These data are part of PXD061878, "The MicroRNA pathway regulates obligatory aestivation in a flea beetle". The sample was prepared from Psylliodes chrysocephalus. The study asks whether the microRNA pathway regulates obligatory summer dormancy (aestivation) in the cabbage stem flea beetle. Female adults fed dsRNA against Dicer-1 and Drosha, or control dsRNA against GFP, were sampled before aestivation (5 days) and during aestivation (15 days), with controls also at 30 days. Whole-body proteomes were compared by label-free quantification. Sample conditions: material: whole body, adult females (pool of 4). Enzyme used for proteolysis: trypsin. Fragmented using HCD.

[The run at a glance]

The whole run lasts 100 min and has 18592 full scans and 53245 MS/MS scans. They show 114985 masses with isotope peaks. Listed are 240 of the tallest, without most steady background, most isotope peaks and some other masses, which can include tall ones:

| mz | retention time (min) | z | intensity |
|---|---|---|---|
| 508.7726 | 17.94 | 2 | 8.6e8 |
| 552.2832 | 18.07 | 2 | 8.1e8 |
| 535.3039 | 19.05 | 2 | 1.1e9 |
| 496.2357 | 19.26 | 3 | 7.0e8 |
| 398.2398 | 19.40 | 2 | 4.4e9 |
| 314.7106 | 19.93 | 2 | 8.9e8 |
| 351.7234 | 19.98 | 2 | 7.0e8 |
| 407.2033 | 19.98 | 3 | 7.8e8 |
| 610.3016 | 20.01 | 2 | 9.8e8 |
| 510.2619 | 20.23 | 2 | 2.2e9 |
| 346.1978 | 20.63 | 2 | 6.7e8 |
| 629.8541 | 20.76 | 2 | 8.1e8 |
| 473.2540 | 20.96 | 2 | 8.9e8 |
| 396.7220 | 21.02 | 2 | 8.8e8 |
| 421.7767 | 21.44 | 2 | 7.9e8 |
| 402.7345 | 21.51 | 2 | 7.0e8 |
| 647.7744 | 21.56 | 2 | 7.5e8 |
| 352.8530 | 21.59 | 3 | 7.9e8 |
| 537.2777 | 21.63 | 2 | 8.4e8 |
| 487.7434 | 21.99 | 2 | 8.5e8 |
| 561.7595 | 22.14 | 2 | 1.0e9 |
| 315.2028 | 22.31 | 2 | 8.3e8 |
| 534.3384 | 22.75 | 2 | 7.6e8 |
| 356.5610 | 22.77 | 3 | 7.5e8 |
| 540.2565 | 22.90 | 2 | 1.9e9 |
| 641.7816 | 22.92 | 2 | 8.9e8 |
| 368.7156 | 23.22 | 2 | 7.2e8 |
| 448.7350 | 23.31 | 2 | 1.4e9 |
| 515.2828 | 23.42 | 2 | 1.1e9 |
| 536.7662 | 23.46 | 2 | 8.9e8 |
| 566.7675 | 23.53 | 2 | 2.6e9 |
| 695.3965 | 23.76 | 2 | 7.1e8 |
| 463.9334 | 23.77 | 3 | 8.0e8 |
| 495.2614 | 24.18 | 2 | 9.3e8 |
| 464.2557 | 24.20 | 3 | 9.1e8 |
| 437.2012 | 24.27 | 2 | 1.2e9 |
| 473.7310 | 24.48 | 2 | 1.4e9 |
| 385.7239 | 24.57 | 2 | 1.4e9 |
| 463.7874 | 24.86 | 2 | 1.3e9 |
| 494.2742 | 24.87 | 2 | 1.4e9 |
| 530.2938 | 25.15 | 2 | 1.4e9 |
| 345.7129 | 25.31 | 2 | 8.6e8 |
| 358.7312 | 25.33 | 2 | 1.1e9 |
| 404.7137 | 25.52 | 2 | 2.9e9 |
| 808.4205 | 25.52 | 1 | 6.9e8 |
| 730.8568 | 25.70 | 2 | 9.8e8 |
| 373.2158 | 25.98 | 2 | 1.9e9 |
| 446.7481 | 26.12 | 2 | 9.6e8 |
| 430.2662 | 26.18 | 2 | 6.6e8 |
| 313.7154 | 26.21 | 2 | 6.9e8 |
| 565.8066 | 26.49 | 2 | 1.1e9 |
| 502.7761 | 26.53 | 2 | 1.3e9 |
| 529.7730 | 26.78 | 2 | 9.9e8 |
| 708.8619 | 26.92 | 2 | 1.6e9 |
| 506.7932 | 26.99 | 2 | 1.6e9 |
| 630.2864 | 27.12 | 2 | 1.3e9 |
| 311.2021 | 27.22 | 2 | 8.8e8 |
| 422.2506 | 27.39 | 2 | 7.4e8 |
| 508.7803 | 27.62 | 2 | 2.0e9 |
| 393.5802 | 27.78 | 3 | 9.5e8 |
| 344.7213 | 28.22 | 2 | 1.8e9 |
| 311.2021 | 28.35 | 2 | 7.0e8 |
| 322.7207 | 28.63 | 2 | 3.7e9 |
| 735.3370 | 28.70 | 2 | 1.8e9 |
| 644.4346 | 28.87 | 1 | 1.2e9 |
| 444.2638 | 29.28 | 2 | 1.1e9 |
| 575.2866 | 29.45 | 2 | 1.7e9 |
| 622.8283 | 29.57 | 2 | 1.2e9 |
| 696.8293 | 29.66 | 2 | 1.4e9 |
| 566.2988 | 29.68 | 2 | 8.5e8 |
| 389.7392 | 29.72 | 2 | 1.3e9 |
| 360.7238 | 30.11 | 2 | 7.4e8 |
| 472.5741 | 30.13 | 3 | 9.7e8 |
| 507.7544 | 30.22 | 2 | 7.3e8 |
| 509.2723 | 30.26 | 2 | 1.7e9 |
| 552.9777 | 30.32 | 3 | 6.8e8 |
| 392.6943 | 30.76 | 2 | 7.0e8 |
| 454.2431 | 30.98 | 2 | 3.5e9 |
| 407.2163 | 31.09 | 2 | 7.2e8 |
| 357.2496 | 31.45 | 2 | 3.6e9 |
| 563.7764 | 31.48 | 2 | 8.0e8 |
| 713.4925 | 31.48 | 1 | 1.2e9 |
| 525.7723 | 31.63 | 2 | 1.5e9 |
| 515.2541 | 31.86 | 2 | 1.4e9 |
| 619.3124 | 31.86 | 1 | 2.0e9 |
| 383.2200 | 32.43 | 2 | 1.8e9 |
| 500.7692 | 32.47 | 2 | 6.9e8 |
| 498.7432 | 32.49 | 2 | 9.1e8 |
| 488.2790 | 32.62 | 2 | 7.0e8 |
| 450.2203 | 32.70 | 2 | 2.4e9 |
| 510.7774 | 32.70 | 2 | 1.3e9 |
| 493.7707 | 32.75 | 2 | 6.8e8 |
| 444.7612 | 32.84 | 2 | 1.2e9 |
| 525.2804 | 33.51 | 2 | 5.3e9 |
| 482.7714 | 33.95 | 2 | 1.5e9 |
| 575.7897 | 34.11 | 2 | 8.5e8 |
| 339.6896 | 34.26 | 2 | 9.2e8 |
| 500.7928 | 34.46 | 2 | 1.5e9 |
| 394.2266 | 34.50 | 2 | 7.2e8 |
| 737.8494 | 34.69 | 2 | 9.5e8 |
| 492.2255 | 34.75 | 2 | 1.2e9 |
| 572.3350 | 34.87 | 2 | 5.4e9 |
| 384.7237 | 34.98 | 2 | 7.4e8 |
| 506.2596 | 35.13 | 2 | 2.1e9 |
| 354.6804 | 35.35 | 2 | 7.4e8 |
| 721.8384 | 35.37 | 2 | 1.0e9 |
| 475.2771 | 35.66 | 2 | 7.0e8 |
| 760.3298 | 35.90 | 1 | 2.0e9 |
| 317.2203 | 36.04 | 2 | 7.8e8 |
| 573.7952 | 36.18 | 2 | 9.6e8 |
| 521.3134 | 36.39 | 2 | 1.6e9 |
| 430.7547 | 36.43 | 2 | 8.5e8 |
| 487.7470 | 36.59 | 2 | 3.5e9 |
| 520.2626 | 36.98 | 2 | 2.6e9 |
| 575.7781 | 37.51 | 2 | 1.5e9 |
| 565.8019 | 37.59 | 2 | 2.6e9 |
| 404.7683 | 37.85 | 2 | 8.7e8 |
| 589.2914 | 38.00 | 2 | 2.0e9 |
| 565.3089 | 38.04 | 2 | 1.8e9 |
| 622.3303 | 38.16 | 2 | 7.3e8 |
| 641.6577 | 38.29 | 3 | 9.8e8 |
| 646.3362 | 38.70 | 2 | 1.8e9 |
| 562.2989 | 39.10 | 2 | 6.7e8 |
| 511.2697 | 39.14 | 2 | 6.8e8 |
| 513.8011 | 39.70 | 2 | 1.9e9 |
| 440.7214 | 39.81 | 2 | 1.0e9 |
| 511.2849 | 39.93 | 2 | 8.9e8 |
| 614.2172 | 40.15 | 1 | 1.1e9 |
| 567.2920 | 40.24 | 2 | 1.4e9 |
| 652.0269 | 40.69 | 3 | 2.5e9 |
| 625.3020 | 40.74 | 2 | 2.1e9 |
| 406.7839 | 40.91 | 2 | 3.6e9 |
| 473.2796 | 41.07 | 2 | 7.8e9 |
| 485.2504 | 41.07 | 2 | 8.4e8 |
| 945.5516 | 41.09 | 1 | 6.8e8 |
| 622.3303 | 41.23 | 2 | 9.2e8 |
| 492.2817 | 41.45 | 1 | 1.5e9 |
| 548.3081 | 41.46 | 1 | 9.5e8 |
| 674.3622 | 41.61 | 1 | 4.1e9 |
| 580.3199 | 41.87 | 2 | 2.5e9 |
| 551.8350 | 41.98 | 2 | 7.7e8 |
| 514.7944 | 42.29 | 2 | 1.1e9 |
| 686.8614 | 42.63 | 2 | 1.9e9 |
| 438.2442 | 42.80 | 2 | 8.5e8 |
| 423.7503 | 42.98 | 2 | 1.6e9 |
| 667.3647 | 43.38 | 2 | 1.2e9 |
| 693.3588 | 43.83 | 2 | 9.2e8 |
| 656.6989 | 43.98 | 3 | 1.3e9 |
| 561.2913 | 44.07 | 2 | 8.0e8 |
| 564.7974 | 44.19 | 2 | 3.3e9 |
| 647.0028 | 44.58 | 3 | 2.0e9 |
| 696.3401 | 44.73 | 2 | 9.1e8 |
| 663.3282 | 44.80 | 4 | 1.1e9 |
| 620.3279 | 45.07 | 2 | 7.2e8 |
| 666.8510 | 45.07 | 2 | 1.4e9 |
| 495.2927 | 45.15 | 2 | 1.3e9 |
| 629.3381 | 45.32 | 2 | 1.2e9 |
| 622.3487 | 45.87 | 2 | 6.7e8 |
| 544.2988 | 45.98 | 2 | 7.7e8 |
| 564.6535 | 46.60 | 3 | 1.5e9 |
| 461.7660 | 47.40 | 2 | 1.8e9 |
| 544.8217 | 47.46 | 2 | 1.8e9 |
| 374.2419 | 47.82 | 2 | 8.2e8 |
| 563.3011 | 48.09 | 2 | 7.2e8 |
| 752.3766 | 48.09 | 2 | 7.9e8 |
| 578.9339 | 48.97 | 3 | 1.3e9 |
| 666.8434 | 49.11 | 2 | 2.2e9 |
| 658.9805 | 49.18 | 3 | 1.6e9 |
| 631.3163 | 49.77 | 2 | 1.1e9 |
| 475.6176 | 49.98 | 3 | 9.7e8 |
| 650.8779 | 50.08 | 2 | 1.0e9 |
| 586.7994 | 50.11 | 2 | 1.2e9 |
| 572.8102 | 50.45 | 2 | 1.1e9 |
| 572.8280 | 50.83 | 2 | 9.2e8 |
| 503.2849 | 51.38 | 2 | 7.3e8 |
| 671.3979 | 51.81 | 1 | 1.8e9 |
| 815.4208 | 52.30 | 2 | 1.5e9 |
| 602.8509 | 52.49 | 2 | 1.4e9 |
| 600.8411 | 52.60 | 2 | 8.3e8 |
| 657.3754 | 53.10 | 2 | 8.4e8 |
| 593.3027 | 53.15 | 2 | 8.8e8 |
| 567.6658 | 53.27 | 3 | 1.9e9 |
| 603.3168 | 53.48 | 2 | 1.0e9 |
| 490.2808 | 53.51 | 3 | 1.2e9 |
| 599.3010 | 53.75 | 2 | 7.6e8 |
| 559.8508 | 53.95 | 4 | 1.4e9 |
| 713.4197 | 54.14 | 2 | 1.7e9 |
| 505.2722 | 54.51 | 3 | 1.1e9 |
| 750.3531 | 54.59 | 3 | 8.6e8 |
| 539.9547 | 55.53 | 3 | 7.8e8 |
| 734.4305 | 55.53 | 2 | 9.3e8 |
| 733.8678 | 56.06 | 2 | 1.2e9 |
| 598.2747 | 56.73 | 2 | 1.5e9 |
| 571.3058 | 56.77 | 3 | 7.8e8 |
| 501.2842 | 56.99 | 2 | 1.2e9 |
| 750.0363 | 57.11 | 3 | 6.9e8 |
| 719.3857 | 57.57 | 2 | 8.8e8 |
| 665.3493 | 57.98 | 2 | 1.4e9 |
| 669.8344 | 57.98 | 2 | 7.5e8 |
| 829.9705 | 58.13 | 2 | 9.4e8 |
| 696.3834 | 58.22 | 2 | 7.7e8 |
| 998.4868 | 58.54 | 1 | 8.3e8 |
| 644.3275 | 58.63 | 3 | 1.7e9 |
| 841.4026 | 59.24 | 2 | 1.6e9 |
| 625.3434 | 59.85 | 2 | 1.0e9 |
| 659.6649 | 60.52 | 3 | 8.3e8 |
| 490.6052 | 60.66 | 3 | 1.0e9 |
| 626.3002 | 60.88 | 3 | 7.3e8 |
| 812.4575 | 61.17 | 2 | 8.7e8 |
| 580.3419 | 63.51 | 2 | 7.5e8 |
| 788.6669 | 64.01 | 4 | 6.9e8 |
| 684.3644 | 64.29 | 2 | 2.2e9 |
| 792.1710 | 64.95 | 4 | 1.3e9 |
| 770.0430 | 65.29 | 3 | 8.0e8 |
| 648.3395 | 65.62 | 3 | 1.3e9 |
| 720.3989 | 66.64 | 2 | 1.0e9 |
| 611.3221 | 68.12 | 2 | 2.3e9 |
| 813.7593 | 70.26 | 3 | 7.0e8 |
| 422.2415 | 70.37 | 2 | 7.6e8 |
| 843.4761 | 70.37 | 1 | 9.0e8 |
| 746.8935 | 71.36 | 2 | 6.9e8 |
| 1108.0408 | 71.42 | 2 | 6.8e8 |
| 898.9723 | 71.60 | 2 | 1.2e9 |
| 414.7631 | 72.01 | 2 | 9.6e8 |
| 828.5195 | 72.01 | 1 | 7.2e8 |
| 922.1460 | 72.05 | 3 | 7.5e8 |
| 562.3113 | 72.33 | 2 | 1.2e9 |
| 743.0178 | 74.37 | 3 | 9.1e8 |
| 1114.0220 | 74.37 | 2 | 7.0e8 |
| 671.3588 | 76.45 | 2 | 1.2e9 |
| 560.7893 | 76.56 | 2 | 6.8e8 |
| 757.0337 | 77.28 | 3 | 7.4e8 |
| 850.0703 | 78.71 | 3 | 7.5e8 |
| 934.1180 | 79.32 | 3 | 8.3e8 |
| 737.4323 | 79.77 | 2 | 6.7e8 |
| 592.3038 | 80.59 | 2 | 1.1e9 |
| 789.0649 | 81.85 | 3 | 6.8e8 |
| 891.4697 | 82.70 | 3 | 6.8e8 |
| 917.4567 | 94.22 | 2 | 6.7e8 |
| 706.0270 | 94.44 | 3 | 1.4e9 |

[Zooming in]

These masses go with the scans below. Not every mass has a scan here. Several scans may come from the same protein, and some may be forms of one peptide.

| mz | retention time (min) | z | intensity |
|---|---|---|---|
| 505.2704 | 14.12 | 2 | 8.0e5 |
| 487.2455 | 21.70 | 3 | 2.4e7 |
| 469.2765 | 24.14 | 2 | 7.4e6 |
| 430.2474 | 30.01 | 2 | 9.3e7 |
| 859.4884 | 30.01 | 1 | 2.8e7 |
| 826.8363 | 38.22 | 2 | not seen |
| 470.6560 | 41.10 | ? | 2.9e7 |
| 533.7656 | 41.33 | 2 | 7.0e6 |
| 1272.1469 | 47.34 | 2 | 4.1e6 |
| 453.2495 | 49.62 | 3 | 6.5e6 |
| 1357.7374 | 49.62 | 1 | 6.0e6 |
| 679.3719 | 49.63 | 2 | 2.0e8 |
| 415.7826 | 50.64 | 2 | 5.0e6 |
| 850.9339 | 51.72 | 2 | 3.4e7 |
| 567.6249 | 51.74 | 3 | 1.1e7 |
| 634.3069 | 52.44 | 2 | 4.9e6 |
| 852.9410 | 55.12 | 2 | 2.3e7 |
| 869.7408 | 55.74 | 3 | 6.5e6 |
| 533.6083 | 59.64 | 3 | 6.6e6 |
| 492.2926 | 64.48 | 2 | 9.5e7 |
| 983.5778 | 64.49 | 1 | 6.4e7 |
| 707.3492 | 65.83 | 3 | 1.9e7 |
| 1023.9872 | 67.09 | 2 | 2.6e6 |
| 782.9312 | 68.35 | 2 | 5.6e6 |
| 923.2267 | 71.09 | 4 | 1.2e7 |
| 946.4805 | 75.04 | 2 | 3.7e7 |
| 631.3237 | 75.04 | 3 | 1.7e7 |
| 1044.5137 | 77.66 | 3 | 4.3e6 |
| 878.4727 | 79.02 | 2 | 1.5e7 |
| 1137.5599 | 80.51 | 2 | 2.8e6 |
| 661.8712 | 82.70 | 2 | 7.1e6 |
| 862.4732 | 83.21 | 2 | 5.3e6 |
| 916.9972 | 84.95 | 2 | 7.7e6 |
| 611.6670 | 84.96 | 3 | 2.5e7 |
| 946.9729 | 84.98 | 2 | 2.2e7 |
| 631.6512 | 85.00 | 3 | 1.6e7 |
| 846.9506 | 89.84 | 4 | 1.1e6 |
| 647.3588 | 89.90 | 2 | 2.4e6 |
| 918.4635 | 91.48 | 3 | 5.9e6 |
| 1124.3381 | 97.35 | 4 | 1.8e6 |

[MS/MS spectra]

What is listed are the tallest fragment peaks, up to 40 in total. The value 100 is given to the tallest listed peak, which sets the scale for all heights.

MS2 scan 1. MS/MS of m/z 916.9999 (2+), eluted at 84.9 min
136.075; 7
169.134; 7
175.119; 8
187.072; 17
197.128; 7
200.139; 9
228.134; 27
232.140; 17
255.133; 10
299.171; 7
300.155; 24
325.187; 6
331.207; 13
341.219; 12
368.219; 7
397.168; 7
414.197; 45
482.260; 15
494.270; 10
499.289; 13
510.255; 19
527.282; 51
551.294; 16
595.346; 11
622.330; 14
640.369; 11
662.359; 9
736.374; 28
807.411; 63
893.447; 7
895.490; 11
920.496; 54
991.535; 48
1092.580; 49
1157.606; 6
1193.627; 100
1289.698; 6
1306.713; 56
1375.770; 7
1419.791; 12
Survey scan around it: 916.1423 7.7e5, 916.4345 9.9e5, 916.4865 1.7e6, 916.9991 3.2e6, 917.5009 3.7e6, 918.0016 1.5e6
Identified fragments: 1193.627 y12; 807.411 y8; 1306.713 y13; 920.496 y9; 527.282 b5; 1092.580 y11; 991.535 y10; 414.197 b4; 736.374 y7; 228.134 LN internal; 300.155 b3; 510.255 b5-NH3; 187.072 b2; 232.140 y2; 551.294 y5; 622.330 y6; 331.207 y3; 499.289 a5; 341.219 LNL internal; 1419.791 y14; 895.490 b9-H2O; 640.369 b6; 494.270 y4; 200.139 LN-CO internal; 175.119 y1; 299.171 ALN internal; 136.075 imm. Y; 397.168 b4-NH3
Best match: DALNLLTTAIANAGYVGR
Reliability: confident
Could also be: none in contention

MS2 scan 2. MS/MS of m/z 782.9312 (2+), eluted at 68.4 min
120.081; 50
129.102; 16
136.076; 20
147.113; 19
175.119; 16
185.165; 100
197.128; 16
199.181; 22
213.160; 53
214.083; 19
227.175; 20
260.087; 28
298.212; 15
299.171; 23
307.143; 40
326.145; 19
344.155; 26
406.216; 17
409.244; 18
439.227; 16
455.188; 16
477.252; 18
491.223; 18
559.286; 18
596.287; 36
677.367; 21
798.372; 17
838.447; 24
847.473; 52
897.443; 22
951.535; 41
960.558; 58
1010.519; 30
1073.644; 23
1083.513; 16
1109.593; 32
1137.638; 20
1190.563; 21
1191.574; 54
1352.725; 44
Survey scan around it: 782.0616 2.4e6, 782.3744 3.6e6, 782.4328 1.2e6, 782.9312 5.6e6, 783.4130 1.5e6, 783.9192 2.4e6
Identified fragments: 960.558 y9; 847.473 y8; 120.081 imm. F; 307.143 y2; 344.155 GTNA internal; 299.171 NAI internal; 1073.644 y10; 677.367 y6; 147.113 y1; 491.223 b5; 477.252 y4; 406.216 y3; 129.102 y1-H2O; 298.212 AIL internal
Best match: FGTNAILGISLAVC[Carbamidomethyl]K picked at isotope +1
Reliability: confident
Could also be: none in contention

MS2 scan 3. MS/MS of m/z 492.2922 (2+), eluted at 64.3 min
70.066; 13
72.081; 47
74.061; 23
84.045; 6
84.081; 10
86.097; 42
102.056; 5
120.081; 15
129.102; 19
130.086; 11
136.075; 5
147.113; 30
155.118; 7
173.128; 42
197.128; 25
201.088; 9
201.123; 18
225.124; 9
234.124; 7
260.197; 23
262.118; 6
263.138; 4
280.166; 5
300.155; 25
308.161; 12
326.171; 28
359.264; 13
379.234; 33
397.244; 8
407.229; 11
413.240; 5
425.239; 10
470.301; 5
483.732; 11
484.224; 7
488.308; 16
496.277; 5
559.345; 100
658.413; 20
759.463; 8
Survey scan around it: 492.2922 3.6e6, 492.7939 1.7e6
Identified fragments: 559.345 y5; 72.081 imm. V; 86.097 imm. L/I; 173.128 TV-CO internal; 147.113 y1; 326.171 b3; 300.155 VAE internal; 197.128 a2; 74.061 imm. T; 260.197 y2; 658.413 y6; 129.102 y1-H2O; 201.123 TV internal; 488.308 y4; 359.264 y3; 308.161 b3-H2O; 407.229 b4-H2O; 130.086 y1-NH3; 425.239 b4; 84.081 imm. K-NH3; 225.124 b2; 201.088 AE internal; 397.244 a4; 759.463 y7; 84.045 a1; 102.056 imm. E; 496.277 b5; 470.301 y4-H2O; 413.240 AEVI internal
Best match: [Gln->pyro-Glu]-QLTVAEVIK
Reliability: confident
Could also be: none in contention

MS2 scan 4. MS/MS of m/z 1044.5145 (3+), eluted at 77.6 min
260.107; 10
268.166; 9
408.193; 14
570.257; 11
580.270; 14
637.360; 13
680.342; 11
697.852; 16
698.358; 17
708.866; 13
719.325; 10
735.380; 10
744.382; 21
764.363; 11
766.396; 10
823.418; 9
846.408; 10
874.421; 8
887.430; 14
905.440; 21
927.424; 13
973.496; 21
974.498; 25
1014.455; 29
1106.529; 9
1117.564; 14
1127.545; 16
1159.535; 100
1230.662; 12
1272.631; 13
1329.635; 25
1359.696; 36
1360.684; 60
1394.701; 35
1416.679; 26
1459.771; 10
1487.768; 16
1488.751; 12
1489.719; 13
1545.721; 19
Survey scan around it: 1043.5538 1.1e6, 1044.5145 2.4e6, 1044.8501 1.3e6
Identified fragments: 1159.535 y9; 1359.696 b12; 1416.679 y12; 1329.635 y11; 744.382 b14++; 1545.721 y13; 1487.768 b14; 1117.564 b10; 580.270 y9++; 1272.631 y10; 708.866 b13++; 1230.662 b11; 764.363 y13-H2O++; 680.342 b12++; 570.257 y4; 735.380 b14-H2O++; 846.408 y6; 1459.771 a14; 719.325 PTDYIE internal; 268.166 GLP internal
Best match: KPTPAYLNTMIEGAVESGLPTDYIEYMK
Reliability: fairly confident
Could also be: none in contention

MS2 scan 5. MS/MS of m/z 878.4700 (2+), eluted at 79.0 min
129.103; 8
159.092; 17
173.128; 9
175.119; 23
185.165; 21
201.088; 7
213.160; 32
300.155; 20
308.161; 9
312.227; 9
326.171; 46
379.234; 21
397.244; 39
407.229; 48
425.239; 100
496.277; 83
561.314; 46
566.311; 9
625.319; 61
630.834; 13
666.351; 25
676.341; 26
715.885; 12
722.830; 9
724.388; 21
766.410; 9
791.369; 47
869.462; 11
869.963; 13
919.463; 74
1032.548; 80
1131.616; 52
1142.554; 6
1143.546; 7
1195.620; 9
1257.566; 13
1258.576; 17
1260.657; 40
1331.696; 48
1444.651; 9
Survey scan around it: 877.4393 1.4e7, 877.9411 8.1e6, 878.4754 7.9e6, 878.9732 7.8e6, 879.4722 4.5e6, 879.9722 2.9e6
Relative to scan 3, the neutral mass is about 772.36 Da heavier. Shared peaks include scan 3's b3, b4 and b5. Shifted by that mass: that scan's y1 to 919.463 (y7 here), y2 to 1032.548 (y8 here), y3 to 1131.616 (y9 here), y4 to 1260.657 (y10 here), y5 to 1331.696 (y11 here).
Identified fragments: 425.239 b4; 496.277 b5; 1032.548 y8; 919.463 y7; 625.319 b6; 1131.616 y9; 1331.696 y11; 407.229 b4-H2O; 791.369 y6; 561.314 y4; 326.171 b3; 1260.657 y10; 397.244 a4; 213.160 VI internal; 676.341 y5; 666.351 y11++; 175.119 y1; 724.388 b7; 185.165 VI-CO internal; 300.155 VAE internal; 159.092 imm. W; 869.963 precursor-NH3++; 630.834 y10++; 715.885 y12++; 869.462 precursor-H2O++; 308.161 b3-H2O; 566.311 y9++; 1195.620 b11; 766.410 y13++; 201.088 AE internal
Best match: [Gln->pyro-Glu]-QLTVAEVIKDDSWLR
Reliability: confident
Could also be: none in contention

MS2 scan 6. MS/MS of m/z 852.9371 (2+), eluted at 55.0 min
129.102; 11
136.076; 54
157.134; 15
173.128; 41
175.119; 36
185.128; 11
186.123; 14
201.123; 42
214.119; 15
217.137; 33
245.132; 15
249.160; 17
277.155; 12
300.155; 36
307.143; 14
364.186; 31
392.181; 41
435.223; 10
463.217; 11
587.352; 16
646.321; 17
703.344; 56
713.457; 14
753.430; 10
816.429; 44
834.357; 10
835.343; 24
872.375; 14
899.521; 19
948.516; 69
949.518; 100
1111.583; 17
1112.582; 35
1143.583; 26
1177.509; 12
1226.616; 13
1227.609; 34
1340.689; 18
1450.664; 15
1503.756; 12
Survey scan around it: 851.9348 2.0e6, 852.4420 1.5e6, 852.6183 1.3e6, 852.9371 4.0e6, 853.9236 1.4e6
Identified fragments: 703.344 y6; 136.076 imm. Y; 816.429 y7; 392.181 IDY internal; 300.155 b3; 1143.583 y10; 646.321 y5; 157.134 a2; 307.143 y2; 185.128 b2; 463.217 b4; 129.102 y1-H2O; 435.223 a4
Best match: AIDYVNNVIGPELC[Carbamidomethyl]K
Reliability: confident
Could also be: none in contention

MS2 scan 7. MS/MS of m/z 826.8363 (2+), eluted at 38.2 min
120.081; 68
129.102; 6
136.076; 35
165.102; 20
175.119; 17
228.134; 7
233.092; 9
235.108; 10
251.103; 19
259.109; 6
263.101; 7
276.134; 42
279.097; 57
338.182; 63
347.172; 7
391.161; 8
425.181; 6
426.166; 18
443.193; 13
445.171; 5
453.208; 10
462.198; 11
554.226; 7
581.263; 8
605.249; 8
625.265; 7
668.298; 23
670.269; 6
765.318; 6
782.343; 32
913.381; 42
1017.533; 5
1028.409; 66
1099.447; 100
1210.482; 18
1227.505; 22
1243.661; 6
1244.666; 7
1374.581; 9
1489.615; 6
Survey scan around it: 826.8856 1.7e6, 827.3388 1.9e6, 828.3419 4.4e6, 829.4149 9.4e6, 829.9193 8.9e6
Identified fragments: 1099.447 y9; 120.081 imm. F; 1028.409 y8; 338.182 y2; 279.097 b2; 276.134 FQ internal; 913.381 y7; 136.076 imm. Y; 782.343 y6; 668.298 y5; 1227.505 y10; 251.103 a2; 426.166 b3; 1210.482 y10-NH3; 175.119 y1; 462.198 DFQA internal; 453.208 y3; 235.108 DF-CO internal; 1374.581 y11; 391.161 DFQ internal; 581.263 y4; 605.249 y10-H2O++; 625.265 b5; 263.101 DF internal; 347.172 FQA internal; 554.226 b4; 765.318 y6-NH3; 445.171 NSQD internal
Best match: YDFQADMNSQDYR
Reliability: confident
Could also be: none in contention

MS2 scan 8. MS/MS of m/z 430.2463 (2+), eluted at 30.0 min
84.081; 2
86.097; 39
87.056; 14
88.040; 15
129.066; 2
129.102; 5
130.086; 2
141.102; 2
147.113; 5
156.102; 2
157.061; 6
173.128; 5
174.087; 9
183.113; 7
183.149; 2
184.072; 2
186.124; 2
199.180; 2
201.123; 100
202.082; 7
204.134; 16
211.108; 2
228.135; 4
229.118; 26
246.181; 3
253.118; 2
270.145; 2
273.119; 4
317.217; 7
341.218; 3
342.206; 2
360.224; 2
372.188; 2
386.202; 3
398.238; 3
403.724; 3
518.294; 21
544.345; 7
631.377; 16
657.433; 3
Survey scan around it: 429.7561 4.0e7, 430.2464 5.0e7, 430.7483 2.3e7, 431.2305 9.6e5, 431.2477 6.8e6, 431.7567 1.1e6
Identified fragments: 201.123 a2; 86.097 imm. L/I; 229.118 b2; 518.294 y5; 631.377 y6; 88.040 a1; 87.056 imm. N; 147.113 y1; 129.102 y1-H2O; 273.119 SAN internal; 246.181 y2; 386.202 LSAN internal; 360.224 y3; 84.081 imm. K-NH3; 372.188 SANV internal; 130.086 y1-NH3; 211.108 b2-H2O; 342.206 b3
Best match: DLLSANVK
Reliability: fairly confident
Could also be: none in contention

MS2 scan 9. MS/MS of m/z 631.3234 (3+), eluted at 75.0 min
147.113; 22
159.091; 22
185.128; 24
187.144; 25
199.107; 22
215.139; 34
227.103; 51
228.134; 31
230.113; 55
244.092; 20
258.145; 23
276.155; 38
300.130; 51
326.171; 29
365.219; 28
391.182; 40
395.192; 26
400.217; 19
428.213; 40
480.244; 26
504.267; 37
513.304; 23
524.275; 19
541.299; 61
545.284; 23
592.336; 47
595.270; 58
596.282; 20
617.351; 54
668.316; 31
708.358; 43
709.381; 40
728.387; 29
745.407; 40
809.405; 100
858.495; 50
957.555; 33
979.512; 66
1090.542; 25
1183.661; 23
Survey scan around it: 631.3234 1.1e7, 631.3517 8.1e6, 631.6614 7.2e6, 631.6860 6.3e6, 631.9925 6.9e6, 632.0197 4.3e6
Identified fragments: 809.405 y7; 979.512 y9; 595.270 y5; 300.130 b3; 708.358 y6; 668.316 b6-H2O; 365.219 y3; 480.244 y4; 1090.542 y10-NH3; 545.284 y10-H2O++; 147.113 y1; 159.091 imm. W; 400.217 QGLT internal
Best match: NGQWSIVQGLTIDDFAK
Reliability: confident
Could also be: none in contention
Another precursor seems to contribute: LAENIPAPEVIQLLDEK, charge 3, m/z 631.35; its peaks: 185.128 b2; 276.155 y2; 391.182 y3; 428.213 b4; 504.267 y4; 541.299 b5; 617.351 y5; 745.407 y6; 858.495 y7; 1183.661 y10

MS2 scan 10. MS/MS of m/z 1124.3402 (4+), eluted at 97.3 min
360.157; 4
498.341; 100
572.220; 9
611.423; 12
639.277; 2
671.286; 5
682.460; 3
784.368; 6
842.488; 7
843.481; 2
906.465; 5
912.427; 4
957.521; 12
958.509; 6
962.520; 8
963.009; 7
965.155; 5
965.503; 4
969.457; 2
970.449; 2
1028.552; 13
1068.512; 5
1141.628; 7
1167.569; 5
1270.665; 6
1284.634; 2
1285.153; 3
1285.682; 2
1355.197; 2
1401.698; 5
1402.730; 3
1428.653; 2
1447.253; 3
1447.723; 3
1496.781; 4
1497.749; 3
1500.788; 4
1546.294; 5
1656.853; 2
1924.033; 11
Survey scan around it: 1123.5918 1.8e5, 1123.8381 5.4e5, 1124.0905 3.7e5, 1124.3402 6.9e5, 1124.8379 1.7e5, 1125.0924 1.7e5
Identified fragments: 498.341 y4; 1028.552 y9; 957.521 y8; 611.423 y5; 1924.033 b17; 572.220 PPMMD internal; 962.520 b17++; 842.488 y7; 1141.628 y10; 1270.665 y11; 1401.698 y12; 671.286 PPMMDV internal; 360.157 VME internal; 1500.788 y13; 682.460 y6; 1284.634 y23++; 639.277 b6; 1656.853 y15
Best match: GDVFGYEQPLILHLLDIPPMMDVLQGVVMELADC[Carbamidomethyl]AIPLLR picked at isotope +3
Reliability: leaning
Could also be: GDVFGYEQPLILHLLDIPPMMDVLQ[Deamidated]GVVMELADC[Carbamidomethyl]AIPLLR picked at isotope +2 - doubtful
A deamidated peptide is hard to tell from a heavier isotope of the unmodified one.

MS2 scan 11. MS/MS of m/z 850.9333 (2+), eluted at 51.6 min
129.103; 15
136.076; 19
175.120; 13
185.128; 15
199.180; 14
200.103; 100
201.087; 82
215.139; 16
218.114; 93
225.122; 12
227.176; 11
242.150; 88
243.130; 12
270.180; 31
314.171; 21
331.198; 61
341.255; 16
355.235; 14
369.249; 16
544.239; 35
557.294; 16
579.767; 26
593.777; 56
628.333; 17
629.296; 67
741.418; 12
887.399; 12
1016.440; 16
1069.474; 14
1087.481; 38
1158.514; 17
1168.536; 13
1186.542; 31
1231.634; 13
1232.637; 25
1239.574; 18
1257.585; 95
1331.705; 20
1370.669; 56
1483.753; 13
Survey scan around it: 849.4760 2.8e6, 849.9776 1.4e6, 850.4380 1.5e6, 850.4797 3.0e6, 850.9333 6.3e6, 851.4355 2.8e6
Identified fragments: 200.103 y2-H2O; 1257.585 b11; 218.114 y2; 242.150 IQ internal; 201.087 y2-NH3; 629.296 b11++; 331.198 y3; 1370.669 b12; 593.777 b10++; 1087.481 b9; 544.239 b9++; 1186.542 b10; 314.171 y3-NH3; 1239.574 b11-H2O; 215.139 a2; 1016.440 b8; 185.128 AI internal; 1069.474 b9-H2O; 355.235 IIQ internal; 199.180 II-CO internal; 1168.536 b10-H2O; 1483.753 b13; 887.399 b7; 225.122 b2-H2O; 227.176 II internal
Best match: ELEEEKEEAVAIIQA
Reliability: confident
Could also be: none in contention

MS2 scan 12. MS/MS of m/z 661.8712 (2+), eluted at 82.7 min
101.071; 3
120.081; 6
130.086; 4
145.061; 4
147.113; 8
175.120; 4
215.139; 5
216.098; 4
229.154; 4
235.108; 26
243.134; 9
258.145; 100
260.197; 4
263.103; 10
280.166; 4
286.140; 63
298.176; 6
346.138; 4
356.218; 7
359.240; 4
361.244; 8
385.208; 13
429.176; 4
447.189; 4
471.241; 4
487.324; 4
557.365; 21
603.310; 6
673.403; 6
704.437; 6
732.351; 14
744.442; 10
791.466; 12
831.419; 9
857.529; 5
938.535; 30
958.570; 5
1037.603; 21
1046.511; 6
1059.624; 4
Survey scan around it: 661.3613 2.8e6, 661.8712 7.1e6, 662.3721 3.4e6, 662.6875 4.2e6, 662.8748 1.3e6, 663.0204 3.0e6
Identified fragments: 258.145 a2; 286.140 b2; 938.535 y8; 235.108 FS internal; 557.365 y5; 1037.603 y9; 385.208 b3; 791.466 y7; 361.244 y3; 147.113 y1; 704.437 y6; 298.176 PVT internal; 120.081 imm. F; 215.139 TI internal; 145.061 a1; 260.197 y2; 280.166 PVT-H2O internal; 130.086 y1-NH3
Best match: [Carbamidomethyl]-DLVFSFPVTIK
Reliability: leaning
Could also be: none in contention

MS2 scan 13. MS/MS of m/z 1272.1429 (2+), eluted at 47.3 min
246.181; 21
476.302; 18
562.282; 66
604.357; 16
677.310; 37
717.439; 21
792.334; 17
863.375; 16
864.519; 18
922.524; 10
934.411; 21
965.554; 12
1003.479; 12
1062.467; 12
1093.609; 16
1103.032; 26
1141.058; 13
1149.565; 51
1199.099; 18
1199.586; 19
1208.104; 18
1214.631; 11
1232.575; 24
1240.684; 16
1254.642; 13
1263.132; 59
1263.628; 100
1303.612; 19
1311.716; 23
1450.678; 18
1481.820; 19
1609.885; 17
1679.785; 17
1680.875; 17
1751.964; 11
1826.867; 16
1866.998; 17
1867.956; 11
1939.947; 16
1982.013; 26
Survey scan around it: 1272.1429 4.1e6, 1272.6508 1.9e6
Identified fragments: none
Best match: unassigned

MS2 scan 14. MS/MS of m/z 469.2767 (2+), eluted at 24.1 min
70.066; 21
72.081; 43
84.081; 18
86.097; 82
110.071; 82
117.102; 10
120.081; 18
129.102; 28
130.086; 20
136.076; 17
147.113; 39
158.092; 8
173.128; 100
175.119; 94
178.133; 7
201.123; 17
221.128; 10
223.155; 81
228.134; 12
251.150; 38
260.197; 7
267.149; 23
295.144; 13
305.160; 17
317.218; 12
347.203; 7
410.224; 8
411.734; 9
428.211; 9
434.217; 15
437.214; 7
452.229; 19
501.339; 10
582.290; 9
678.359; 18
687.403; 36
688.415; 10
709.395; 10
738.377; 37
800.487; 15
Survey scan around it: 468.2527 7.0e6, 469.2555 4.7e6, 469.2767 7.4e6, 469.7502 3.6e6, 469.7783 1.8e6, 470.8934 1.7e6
Identified fragments: 110.071 imm. H; 86.097 imm. L/I; 223.155 a2; 147.113 y1; 251.150 b2; 687.403 y7; 129.102 y1-H2O; 130.086 y1-NH3; 84.081 imm. K-NH3; 678.359 b7; 800.487 y8; 317.218 y3; 501.339 y5; 260.197 y2; 437.214 b4
Best match: HIADLAGIK
Reliability: confident
Could also be: none in contention

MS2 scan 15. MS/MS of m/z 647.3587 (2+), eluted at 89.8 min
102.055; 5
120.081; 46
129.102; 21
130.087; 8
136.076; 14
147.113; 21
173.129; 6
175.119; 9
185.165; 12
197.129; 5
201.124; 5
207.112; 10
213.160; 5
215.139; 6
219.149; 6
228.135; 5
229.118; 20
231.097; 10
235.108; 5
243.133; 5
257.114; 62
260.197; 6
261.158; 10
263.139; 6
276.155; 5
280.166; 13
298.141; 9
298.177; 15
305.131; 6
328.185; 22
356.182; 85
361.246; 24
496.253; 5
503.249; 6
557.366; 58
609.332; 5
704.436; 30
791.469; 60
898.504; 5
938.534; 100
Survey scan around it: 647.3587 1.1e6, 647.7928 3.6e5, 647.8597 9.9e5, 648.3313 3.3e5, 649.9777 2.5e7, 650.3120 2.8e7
Identified fragments: 938.534 y8; 356.182 b3; 257.114 b2; 791.469 y7; 557.366 y5; 120.081 imm. F; 704.436 y6; 361.246 y3; 328.185 a3; 147.113 y1; 129.102 y1-H2O; 229.118 a2; 298.177 PVT internal; 280.166 PVT-H2O internal; 185.165 LV-CO internal; 207.112 FS-CO internal; 130.087 y1-NH3; 215.139 TI internal; 260.197 y2; 503.249 b4; 173.129 VT-CO internal; 213.160 LV internal; 201.124 VT internal; 235.108 FS internal; 197.129 PV internal
Best match: [Formyl]-DLVFSFPVTIK
Reliability: fairly confident
Could also be: none in contention

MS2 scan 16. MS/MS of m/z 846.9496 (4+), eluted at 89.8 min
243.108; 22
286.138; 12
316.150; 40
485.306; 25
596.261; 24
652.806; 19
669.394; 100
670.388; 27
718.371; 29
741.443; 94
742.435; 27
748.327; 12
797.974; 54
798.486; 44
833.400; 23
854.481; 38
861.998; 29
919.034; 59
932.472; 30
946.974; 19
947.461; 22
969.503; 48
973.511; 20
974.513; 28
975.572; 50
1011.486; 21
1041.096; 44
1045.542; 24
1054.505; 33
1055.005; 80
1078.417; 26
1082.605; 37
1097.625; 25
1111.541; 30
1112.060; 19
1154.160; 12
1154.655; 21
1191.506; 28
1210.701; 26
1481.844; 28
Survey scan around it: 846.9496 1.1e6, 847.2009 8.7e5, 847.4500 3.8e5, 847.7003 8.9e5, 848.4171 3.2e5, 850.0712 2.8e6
Identified fragments: 741.443 y14++; 919.034 y17++; 797.974 y15++; 975.572 y18++; 1041.096 y19++; 861.998 y16++; 1481.844 y14; 1191.506 b11; 1210.701 y11; 1078.417 b10; 1097.625 y20++; 1154.655 y21++ 13C; 286.138 b3; 1154.160 y21++
Best match: AVDSSAC[Carbamidomethyl]NC[Carbamidomethyl]LLLMLNQIGTITESIKAHLLAK
Reliability: fairly confident
Could also be: none in contention
Another precursor seems to contribute: IVDQYVDVILEGILDGQPSPQIK, charge 3, m/z 847.13; its peaks: 485.306 y4; 718.371 b6; 833.400 b7; 1045.542 b9

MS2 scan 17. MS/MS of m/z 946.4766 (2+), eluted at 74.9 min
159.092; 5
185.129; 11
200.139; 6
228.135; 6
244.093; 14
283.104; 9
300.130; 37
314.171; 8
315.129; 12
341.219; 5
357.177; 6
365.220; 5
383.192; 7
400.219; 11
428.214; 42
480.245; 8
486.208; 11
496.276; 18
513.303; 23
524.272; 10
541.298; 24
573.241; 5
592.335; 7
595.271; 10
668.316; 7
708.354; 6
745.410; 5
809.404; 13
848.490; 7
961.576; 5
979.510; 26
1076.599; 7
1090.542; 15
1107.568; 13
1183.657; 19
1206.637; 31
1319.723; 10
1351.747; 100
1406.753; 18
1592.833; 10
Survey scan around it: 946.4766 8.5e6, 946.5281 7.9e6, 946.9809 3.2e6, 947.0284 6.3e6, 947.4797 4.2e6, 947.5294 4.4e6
Same neutral mass as scan 9, in a different charge state and at about the same time. The peaks in common include scan 9's b3, y3, y4, y5, y6, y7 and y9.
Identified fragments: 300.130 b3; 1206.637 y11; 979.510 y9; 1406.753 y13; 1090.542 y10-NH3; 1107.568 y10; 809.404 y7; 400.219 QGLT internal; 486.208 b4; 1319.723 y12; 1592.833 y14; 595.271 y5; 283.104 b3-NH3; 480.245 y4; 668.316 b6-H2O; 228.135 VQ internal; 200.139 y2-H2O; 708.354 y6; 159.092 imm. W; 365.220 y3; 341.219 IVQ internal; 573.241 b5
Best match: NGQWSIVQGLTIDDFAK
Reliability: fairly confident
Could also be: none in contention
Another precursor seems to contribute: LAENIPAPEVIQLLDEK, charge 2, m/z 946.53; its peaks: 185.129 b2; 314.171 b3; 428.214 b4; 541.298 b5; 745.410 y6; 1183.657 y10; 1351.747 y12

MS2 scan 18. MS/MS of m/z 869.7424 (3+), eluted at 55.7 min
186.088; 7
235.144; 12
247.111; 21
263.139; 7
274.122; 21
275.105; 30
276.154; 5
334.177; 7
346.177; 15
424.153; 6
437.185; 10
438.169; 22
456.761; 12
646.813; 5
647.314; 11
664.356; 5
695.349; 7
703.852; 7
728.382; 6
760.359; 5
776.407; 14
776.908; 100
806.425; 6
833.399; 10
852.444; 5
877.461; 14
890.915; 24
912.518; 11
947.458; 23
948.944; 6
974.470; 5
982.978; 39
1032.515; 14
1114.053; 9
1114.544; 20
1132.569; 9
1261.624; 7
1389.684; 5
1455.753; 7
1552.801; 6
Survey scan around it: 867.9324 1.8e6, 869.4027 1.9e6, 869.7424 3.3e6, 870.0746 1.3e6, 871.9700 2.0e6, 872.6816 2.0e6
Identified fragments: none
Best match: unidentified

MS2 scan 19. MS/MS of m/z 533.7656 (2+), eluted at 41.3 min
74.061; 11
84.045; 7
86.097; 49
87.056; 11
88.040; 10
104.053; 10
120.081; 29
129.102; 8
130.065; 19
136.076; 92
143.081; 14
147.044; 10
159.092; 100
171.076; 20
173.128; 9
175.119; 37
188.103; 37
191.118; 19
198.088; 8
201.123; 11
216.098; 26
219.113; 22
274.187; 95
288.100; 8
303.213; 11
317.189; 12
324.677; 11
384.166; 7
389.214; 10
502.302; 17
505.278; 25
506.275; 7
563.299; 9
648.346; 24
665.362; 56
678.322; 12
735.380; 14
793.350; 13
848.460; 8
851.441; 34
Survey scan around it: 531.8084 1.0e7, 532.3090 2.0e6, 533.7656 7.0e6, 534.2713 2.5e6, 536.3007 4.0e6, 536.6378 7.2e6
Identified fragments: 159.092 imm. W; 274.187 y2; 136.076 imm. Y; 665.362 y5; 86.097 imm. L/I; 175.119 y1; 188.103 a2; 851.441 y6; 216.098 b2; 502.302 y4; 793.350 b6; 678.322 b5; 87.056 a1; 74.061 imm. T; 88.040 imm. D; 389.214 y3; 198.088 b2-H2O; 384.166 b3-H2O
Best match: NTWYIDVR
Reliability: fairly confident
Could also be: none in contention

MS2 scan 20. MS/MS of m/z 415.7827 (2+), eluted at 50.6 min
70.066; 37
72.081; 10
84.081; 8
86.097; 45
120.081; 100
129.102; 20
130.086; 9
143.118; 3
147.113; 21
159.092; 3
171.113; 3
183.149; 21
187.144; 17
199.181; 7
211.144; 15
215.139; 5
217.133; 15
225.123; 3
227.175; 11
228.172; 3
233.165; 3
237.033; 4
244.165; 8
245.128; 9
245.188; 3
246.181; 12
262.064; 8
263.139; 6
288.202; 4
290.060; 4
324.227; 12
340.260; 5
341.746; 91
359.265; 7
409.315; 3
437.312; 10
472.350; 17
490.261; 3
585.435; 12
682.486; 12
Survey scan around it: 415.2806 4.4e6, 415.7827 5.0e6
Identified fragments: 120.081 imm. F; 341.746 y6++; 86.097 imm. L/I; 70.066 imm. P; 183.149 PI-CO internal; 147.113 y1; 129.102 y1-H2O; 472.350 y4; 217.133 a2; 211.144 PI internal; 585.435 y5; 324.227 PIL internal; 246.181 y2; 682.486 y6; 227.175 IL internal; 72.081 imm. V; 437.312 PILI internal; 130.086 y1-NH3; 245.128 b2; 84.081 imm. K-NH3; 359.265 y3; 199.181 IL-CO internal; 340.260 ILI internal; 228.172 y2-H2O
Best match: FPILIVK picked at isotope +1
Reliability: confident
Could also be: none in contention

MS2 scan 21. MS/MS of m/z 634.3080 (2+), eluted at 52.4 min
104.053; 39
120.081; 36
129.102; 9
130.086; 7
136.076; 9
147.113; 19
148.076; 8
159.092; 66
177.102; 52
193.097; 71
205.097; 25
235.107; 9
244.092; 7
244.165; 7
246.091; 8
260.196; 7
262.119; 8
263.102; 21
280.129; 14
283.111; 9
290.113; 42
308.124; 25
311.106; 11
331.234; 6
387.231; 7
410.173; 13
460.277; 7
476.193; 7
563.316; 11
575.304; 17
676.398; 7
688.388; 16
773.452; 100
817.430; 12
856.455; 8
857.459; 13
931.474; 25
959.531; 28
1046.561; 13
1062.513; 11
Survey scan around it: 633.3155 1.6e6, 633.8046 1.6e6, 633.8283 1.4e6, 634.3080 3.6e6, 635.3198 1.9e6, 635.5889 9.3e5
Identified fragments: 177.102 a2; 104.053 imm. M; 120.081 imm. F; 205.097 b2; 931.474 y8; 147.113 y1; 575.304 y5; 688.388 y6; 817.430 y7; 1062.513 y9; 129.102 y1-H2O; 460.277 y4; 260.196 y2; 130.086 y1-NH3; 331.234 y3
Best match: GFMNEIDEAIK picked at isotope +1
Reliability: confident
Could also be: none in contention

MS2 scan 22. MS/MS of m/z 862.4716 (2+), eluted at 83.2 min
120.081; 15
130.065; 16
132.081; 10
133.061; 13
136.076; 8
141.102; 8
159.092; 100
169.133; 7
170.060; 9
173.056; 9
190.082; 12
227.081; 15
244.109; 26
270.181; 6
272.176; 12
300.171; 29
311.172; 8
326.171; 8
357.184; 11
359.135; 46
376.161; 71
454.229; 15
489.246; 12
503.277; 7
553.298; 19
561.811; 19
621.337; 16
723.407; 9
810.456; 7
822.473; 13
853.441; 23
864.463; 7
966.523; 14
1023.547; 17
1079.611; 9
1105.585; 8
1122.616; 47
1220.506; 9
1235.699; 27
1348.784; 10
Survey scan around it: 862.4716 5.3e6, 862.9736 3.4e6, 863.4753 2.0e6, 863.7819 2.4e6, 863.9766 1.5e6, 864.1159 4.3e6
Identified fragments: 159.092 imm. W; 376.161 y3; 1122.616 b11; 359.135 y3-NH3; 300.171 IW internal; 1235.699 b12; 244.109 WG internal; 553.298 PVEQV internal; 1023.547 b10; 454.229 PVEQ internal; 133.061 y1; 822.473 b8; 272.176 IW-CO internal; 489.246 y4; 190.082 y2; 1348.784 b13; 723.407 b7; 173.056 y2-NH3; 1105.585 b11-NH3; 326.171 PVE internal; 270.181 b3
Best match: IGVPVEQVSNVIIWGN
Reliability: confident
Could also be: none in contention

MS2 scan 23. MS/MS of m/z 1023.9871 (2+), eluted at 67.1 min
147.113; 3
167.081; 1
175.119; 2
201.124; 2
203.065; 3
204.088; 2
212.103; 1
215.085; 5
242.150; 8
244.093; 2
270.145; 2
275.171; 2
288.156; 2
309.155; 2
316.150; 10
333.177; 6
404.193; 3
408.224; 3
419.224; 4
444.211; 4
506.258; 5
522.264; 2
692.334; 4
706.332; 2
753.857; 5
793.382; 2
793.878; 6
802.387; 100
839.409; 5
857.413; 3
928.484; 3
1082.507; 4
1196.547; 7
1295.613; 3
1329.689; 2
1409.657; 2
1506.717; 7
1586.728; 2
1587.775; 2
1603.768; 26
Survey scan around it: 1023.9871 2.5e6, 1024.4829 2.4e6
Identified fragments: 802.387 y15++; 1603.768 y15; 316.150 b3; 242.150 LQ internal; 1196.547 y11; 1506.717 y14; 793.878 y15-NH3++; 753.857 y14++; 506.258 y6; 839.409 y8; 1082.507 y10; 692.334 y7; 419.224 y5; 444.211 b4; 203.065 b2; 1295.613 y12; 147.113 y1; 408.224 PPNV internal; 857.413 y16-H2O++; 793.382 y15-H2O++; 1586.728 y15-NH3; 201.124 y2-NH3; 275.171 y3; 309.155 PPN internal; 1409.657 y13; 288.156 a3; 522.264 PPNVN internal; 212.103 PN internal
Best match: SDLQPPNVNGWFWSGSGAK
Reliability: confident
Could also be: none in contention

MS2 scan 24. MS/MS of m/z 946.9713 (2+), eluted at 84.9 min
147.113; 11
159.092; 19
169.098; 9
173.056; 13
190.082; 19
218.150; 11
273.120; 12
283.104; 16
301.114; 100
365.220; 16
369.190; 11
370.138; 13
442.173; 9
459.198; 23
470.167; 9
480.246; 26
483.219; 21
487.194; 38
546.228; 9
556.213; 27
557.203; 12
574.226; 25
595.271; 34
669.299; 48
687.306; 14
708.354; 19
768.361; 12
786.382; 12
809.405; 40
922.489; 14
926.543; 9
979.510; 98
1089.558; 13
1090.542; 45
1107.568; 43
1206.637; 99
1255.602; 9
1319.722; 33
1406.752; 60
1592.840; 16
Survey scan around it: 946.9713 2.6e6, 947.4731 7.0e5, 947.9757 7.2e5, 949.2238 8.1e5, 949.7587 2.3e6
Relative to scan 9, the neutral mass is about 0.98 Da heavier. Recurring here: that scan's y1, y3, y4, y5, y6, y7 and y9. Moved by the same mass: that scan's b3 to 301.114.
Identified fragments: 301.114 b3; 1206.637 y11; 979.510 y9; 1406.752 y13; 669.299 b6-H2O; 1090.542 y10-NH3; 1107.568 y10; 809.405 y7; 487.194 b4; 595.271 y5; 1319.722 y12; 556.213 b5-H2O; 480.246 y4; 574.226 b5; 459.198 a4; 159.092 imm. W; 708.354 y6; 365.220 y3; 1592.840 y14; 283.104 b3-H2O; 687.306 b6; 922.489 y8; 173.056 b2; 1089.558 y10-H2O; 786.382 b7; 768.361 b7-H2O; 557.203 b5-NH3; 273.120 a3; 218.150 y2; 147.113 y1; 546.228 a5; 470.167 b4-NH3
Best match: N[Deamidated]GQWSIVQGLTIDDFAK
Reliability: confident
Could also be: none in contention

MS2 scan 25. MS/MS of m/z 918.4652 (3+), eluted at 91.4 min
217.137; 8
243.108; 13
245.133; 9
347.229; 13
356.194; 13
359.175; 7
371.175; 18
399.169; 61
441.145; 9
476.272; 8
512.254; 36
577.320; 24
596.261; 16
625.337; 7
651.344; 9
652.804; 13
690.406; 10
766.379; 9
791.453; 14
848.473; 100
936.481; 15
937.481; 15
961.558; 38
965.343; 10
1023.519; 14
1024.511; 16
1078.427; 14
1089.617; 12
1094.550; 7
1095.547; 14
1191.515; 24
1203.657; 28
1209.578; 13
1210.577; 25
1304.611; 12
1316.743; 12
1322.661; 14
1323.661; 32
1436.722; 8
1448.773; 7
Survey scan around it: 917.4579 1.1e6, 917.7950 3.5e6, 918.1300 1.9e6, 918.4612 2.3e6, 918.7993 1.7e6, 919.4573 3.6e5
Identified fragments: 848.473 y8; 961.558 y9; 1203.657 y11; 1191.515 b11; 577.320 y5; 1078.427 b10; 791.453 y7; 356.194 LNQ internal; 243.108 NQ internal; 347.229 y3; 1316.743 y12; 1089.617 y10; 690.406 y6; 965.343 b9; 245.133 LM internal; 217.137 LM-CO internal; 476.272 y4; 359.175 MLN internal
Best match: AVDSSAC[Carbamidomethyl]NC[Carbamidomethyl]LLLMLNQIGTITESIK picked at isotope +2
Reliability: confident
Could also be: none in contention

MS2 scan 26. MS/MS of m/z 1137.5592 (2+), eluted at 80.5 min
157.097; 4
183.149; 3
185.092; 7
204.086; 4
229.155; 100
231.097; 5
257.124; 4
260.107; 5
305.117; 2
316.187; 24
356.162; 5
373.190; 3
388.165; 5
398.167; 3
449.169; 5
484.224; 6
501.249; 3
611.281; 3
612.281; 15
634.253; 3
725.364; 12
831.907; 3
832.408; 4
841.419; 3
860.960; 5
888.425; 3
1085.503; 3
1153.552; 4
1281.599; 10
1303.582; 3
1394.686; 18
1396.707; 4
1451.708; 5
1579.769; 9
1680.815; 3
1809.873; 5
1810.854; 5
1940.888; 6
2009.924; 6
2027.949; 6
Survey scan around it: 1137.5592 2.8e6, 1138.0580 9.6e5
Identified fragments: none
Best match: no confident match

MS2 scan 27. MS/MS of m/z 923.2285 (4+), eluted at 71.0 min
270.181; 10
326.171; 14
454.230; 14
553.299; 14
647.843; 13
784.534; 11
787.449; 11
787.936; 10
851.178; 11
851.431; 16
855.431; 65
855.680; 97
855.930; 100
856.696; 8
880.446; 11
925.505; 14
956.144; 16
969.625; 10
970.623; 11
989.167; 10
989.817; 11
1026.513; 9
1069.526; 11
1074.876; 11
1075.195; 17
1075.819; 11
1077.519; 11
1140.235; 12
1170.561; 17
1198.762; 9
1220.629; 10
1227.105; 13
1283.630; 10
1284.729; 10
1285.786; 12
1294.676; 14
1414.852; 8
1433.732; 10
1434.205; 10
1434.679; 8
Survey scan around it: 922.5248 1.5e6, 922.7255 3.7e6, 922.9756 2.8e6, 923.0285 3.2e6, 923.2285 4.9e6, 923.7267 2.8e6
Identified fragments: 855.930 y32++++ 13C2; 855.680 y32++++ 13C; 855.431 y32++++; 1170.561 y22++; 956.144 y27+++; 1294.676 y13; 454.230 PVEQ internal; 553.299 PVEQV internal; 326.171 PVE internal; 647.843 y13++; 1227.105 y23++; 1140.235 y32+++; 1077.519 y21++; 1074.876 y30+++; 989.167 y28+++; 1283.630 y24++; 270.181 b3; 1433.732 y27++
Best match: IGVPVEQVSNVIIWGN[Deamidated]HSSTQFPDASHAVVNLSGK picked at isotope +2
Reliability: tentative
Could also be: IGVPVEQVSNVIIWGNHSSTQ[Deamidated]FPDASHAVVNLSGK picked at isotope +2 - doubtful

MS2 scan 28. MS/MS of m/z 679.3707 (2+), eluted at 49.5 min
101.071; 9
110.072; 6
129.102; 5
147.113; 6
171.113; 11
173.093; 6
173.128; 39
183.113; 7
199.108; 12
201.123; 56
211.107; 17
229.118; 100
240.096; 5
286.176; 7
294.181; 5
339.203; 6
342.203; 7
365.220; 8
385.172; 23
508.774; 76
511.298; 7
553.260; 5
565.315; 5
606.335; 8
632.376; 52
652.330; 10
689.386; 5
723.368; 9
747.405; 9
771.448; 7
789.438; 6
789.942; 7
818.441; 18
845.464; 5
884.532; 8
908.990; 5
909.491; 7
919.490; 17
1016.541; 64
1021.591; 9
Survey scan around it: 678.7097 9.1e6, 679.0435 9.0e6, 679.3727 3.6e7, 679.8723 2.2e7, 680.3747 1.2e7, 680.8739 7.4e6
Identified fragments: 229.118 b2; 508.774 y10++; 1016.541 y10; 201.123 a2; 632.376 y6; 385.172 PTAD internal; 818.441 y8; 919.490 y9; 211.107 b2-H2O; 199.108 PT internal; 171.113 AV internal; 747.405 y7; 606.335 y12-NH3++; 365.220 y3; 342.203 b3; 147.113 y1; 339.203 PAVA internal; 173.093 TA internal; 565.315 y11++; 553.260 PTADPA internal; 129.102 y1-H2O; 294.181 y2
Best match: EVIPTADPAVAFK
Reliability: confident
Could also be: none in contention

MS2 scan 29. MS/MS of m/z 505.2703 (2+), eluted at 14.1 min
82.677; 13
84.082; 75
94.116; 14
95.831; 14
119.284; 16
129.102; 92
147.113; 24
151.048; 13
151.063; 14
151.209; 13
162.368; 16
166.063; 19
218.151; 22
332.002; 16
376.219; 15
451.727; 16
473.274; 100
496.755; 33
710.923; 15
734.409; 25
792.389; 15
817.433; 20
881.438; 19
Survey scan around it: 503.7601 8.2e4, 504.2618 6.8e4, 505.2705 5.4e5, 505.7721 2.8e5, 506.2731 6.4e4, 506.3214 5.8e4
Identified fragments: 473.274 precursor-CH4SO++; 129.102 y1-H2O; 84.082 imm. K-NH3; 496.755 precursor-NH3++; 734.409 y8; 147.113 y1; 218.151 y2; 881.438 y9; 376.219 y4; 792.389 b8
Best match: KM[Oxidation]SSALSAAK
Reliability: fairly confident
Could also be: none in contention

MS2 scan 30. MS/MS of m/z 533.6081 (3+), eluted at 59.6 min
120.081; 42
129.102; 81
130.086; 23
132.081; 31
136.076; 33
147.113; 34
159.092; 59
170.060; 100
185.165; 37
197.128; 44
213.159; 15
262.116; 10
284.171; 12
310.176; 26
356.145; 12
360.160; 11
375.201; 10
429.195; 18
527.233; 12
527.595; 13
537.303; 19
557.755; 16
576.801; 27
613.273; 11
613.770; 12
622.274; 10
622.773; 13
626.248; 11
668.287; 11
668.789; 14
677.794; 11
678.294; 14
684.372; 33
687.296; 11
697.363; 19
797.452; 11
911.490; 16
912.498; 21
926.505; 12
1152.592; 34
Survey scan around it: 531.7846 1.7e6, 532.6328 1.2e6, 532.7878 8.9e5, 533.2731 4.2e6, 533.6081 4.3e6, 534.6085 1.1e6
Identified fragments: 129.102 y1-H2O; 159.092 imm. W; 120.081 imm. F; 1152.592 y9; 147.113 y1; 684.372 y5; 136.076 imm. Y; 576.801 y9++; 310.176 y2; 130.086 y1-NH3; 697.363 y11-H2O++; 537.303 y4; 429.195 b3-NH3; 527.595 precursor-NH3+++; 356.145 PEE internal; 926.505 y7; 797.452 y6; 375.201 LFN internal
Best match: WMKPEELFNLYK picked at isotope +1
Reliability: confident
Could also be: none in contention

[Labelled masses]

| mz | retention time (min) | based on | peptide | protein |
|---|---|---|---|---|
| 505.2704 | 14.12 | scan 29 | KM[Oxidation]SSALSAAK | Malate dehydrogenase (A0A9P0GDA6) |
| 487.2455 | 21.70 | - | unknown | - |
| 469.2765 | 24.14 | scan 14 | HIADLAGIK | Enolase (A0A9P0D6B8) |
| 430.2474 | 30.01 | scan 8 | DLLSANVK | Malate dehydrogenase (A0A9P0GDA6) |
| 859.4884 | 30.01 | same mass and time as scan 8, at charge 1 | DLLSANVK | Malate dehydrogenase (A0A9P0GDA6) |
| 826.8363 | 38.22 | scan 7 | YDFQADMNSQDYR | Clathrin light chain (A0A9P0CGU8) |
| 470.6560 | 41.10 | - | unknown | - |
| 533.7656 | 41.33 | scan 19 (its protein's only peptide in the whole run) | NTWYIDVR | Transcriptional coactivator p15 (PC4) C-terminal domain-containing protein (A0A9P0D0T5) (rests on one peptide) |
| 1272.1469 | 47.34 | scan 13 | unknown | - |
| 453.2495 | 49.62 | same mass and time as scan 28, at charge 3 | EVIPTADPAVAFK | Malate dehydrogenase (A0A9P0GDA6) |
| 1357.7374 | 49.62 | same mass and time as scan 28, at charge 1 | EVIPTADPAVAFK | Malate dehydrogenase (A0A9P0GDA6) |
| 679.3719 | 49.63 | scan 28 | EVIPTADPAVAFK | Malate dehydrogenase (A0A9P0GDA6) |
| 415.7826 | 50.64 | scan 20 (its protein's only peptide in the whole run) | FPILIVK picked at isotope +1 | Uncharacterized protein (A0A9P0CFB1) (rests on one peptide) |
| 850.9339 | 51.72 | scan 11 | ELEEEKEEAVAIIQA | Malate dehydrogenase (A0A9P0GDA6) |
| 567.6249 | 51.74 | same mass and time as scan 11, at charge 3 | ELEEEKEEAVAIIQA | Malate dehydrogenase (A0A9P0GDA6) |
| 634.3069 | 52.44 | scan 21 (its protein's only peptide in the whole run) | GFMNEIDEAIK picked at isotope +1 | Transcriptional coactivator p15 (PC4) C-terminal domain-containing protein (A0A9P0D0T5) (rests on one peptide) |
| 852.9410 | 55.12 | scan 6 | AIDYVNNVIGPELC[Carbamidomethyl]K | Enolase (A0A9P0D6B8) |
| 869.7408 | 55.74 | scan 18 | unknown | - |
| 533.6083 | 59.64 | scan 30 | WMKPEELFNLYK picked at isotope +1 | Enolase (A0A9P0D6B8) |
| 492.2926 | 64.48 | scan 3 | [Gln->pyro-Glu]-QLTVAEVIK | Malate dehydrogenase (A0A9P0GDA6) |
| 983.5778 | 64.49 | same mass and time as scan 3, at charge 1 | [Gln->pyro-Glu]-QLTVAEVIK | Malate dehydrogenase (A0A9P0GDA6) |
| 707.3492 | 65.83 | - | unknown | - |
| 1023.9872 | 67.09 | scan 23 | SDLQPPNVNGWFWSGSGAK | C-type lectin domain-containing protein (A0A9P0G7C8) |
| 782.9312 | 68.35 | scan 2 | FGTNAILGISLAVC[Carbamidomethyl]K picked at isotope +1 | Enolase (A0A9P0D6B8) |
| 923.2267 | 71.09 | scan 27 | IGVPVEQVSNVIIWGN[Deamidated]HSSTQFPDASHAVVNLSGK picked at isotope +2 (uncertain) | Malate dehydrogenase (A0A9P0GDA6), if the peptide is right |
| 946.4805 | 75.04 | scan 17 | NGQWSIVQGLTIDDFAK | Malate dehydrogenase (A0A9P0GDA6) |
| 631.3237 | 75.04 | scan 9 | NGQWSIVQGLTIDDFAK | Malate dehydrogenase (A0A9P0GDA6) |
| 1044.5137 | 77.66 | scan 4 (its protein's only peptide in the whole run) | KPTPAYLNTMIEGAVESGLPTDYIEYMK | gamma-glutamylcyclotransferase (A0A9P0D6K8) (rests on one peptide) |
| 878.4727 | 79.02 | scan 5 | [Gln->pyro-Glu]-QLTVAEVIKDDSWLR | Malate dehydrogenase (A0A9P0GDA6) |
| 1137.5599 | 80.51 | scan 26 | unknown | - |
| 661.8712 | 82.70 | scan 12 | [Carbamidomethyl]-DLVFSFPVTIK (uncertain) | Malate dehydrogenase (A0A9P0GDA6), if the peptide is right |
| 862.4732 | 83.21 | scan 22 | IGVPVEQVSNVIIWGN | Malate dehydrogenase (A0A9P0GDA6) |
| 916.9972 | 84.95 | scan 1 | DALNLLTTAIANAGYVGR | Enolase (A0A9P0D6B8) |
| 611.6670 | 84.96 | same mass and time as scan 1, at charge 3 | DALNLLTTAIANAGYVGR | Enolase (A0A9P0D6B8) |
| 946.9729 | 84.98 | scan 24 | N[Deamidated]GQWSIVQGLTIDDFAK | Malate dehydrogenase (A0A9P0GDA6) |
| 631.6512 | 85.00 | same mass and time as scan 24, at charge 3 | N[Deamidated]GQWSIVQGLTIDDFAK | Malate dehydrogenase (A0A9P0GDA6) |
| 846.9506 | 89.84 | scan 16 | AVDSSAC[Carbamidomethyl]NC[Carbamidomethyl]LLLMLNQIGTITESIKAHLLAK | Enolase (A0A9P0D6B8) |
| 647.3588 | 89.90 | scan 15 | [Formyl]-DLVFSFPVTIK | Malate dehydrogenase (A0A9P0GDA6) |
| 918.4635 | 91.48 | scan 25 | AVDSSAC[Carbamidomethyl]NC[Carbamidomethyl]LLLMLNQIGTITESIK picked at isotope +2 | Enolase (A0A9P0D6B8) |
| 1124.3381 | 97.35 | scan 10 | GDVFGYEQPLILHLLDIPPMMDVLQGVVMELADC[Carbamidomethyl]AIPLLR picked at isotope +3 (uncertain) | Malate dehydrogenase (A0A9P0GDA6) |

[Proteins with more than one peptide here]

- Scans 1, 2, 6, 14, 16, 25 and 30: 7 peptides of Enolase (PSYICH_LOCUS12125, A0A9P0D6B8). These scans cover residues 75-89, 116-130, 143-151, 230-247, 279-290 and 340-370 of its 441 residues.
- Scans 3, 5, 8, 9, 10, 11, 15, 17, 22, 24, 28 and 29: 10 peptides of Malate dehydrogenase (PSYICH_LOCUS7078, A0A9P0GDA6). These scans cover residues 27-79, 100-107, 171-186, 206-220, 239-248, 282-309 and 318-332 of its 332 residues. Scans 12 and 27 may belong here too.
- Scans 19 and 21: 2 peptides of Transcriptional coactivator p15 (PC4) C-terminal domain-containing protein (PSYICH_LOCUS10199, A0A9P0D0T5). These scans cover residues 71-78 and 106-116 of its 119 residues.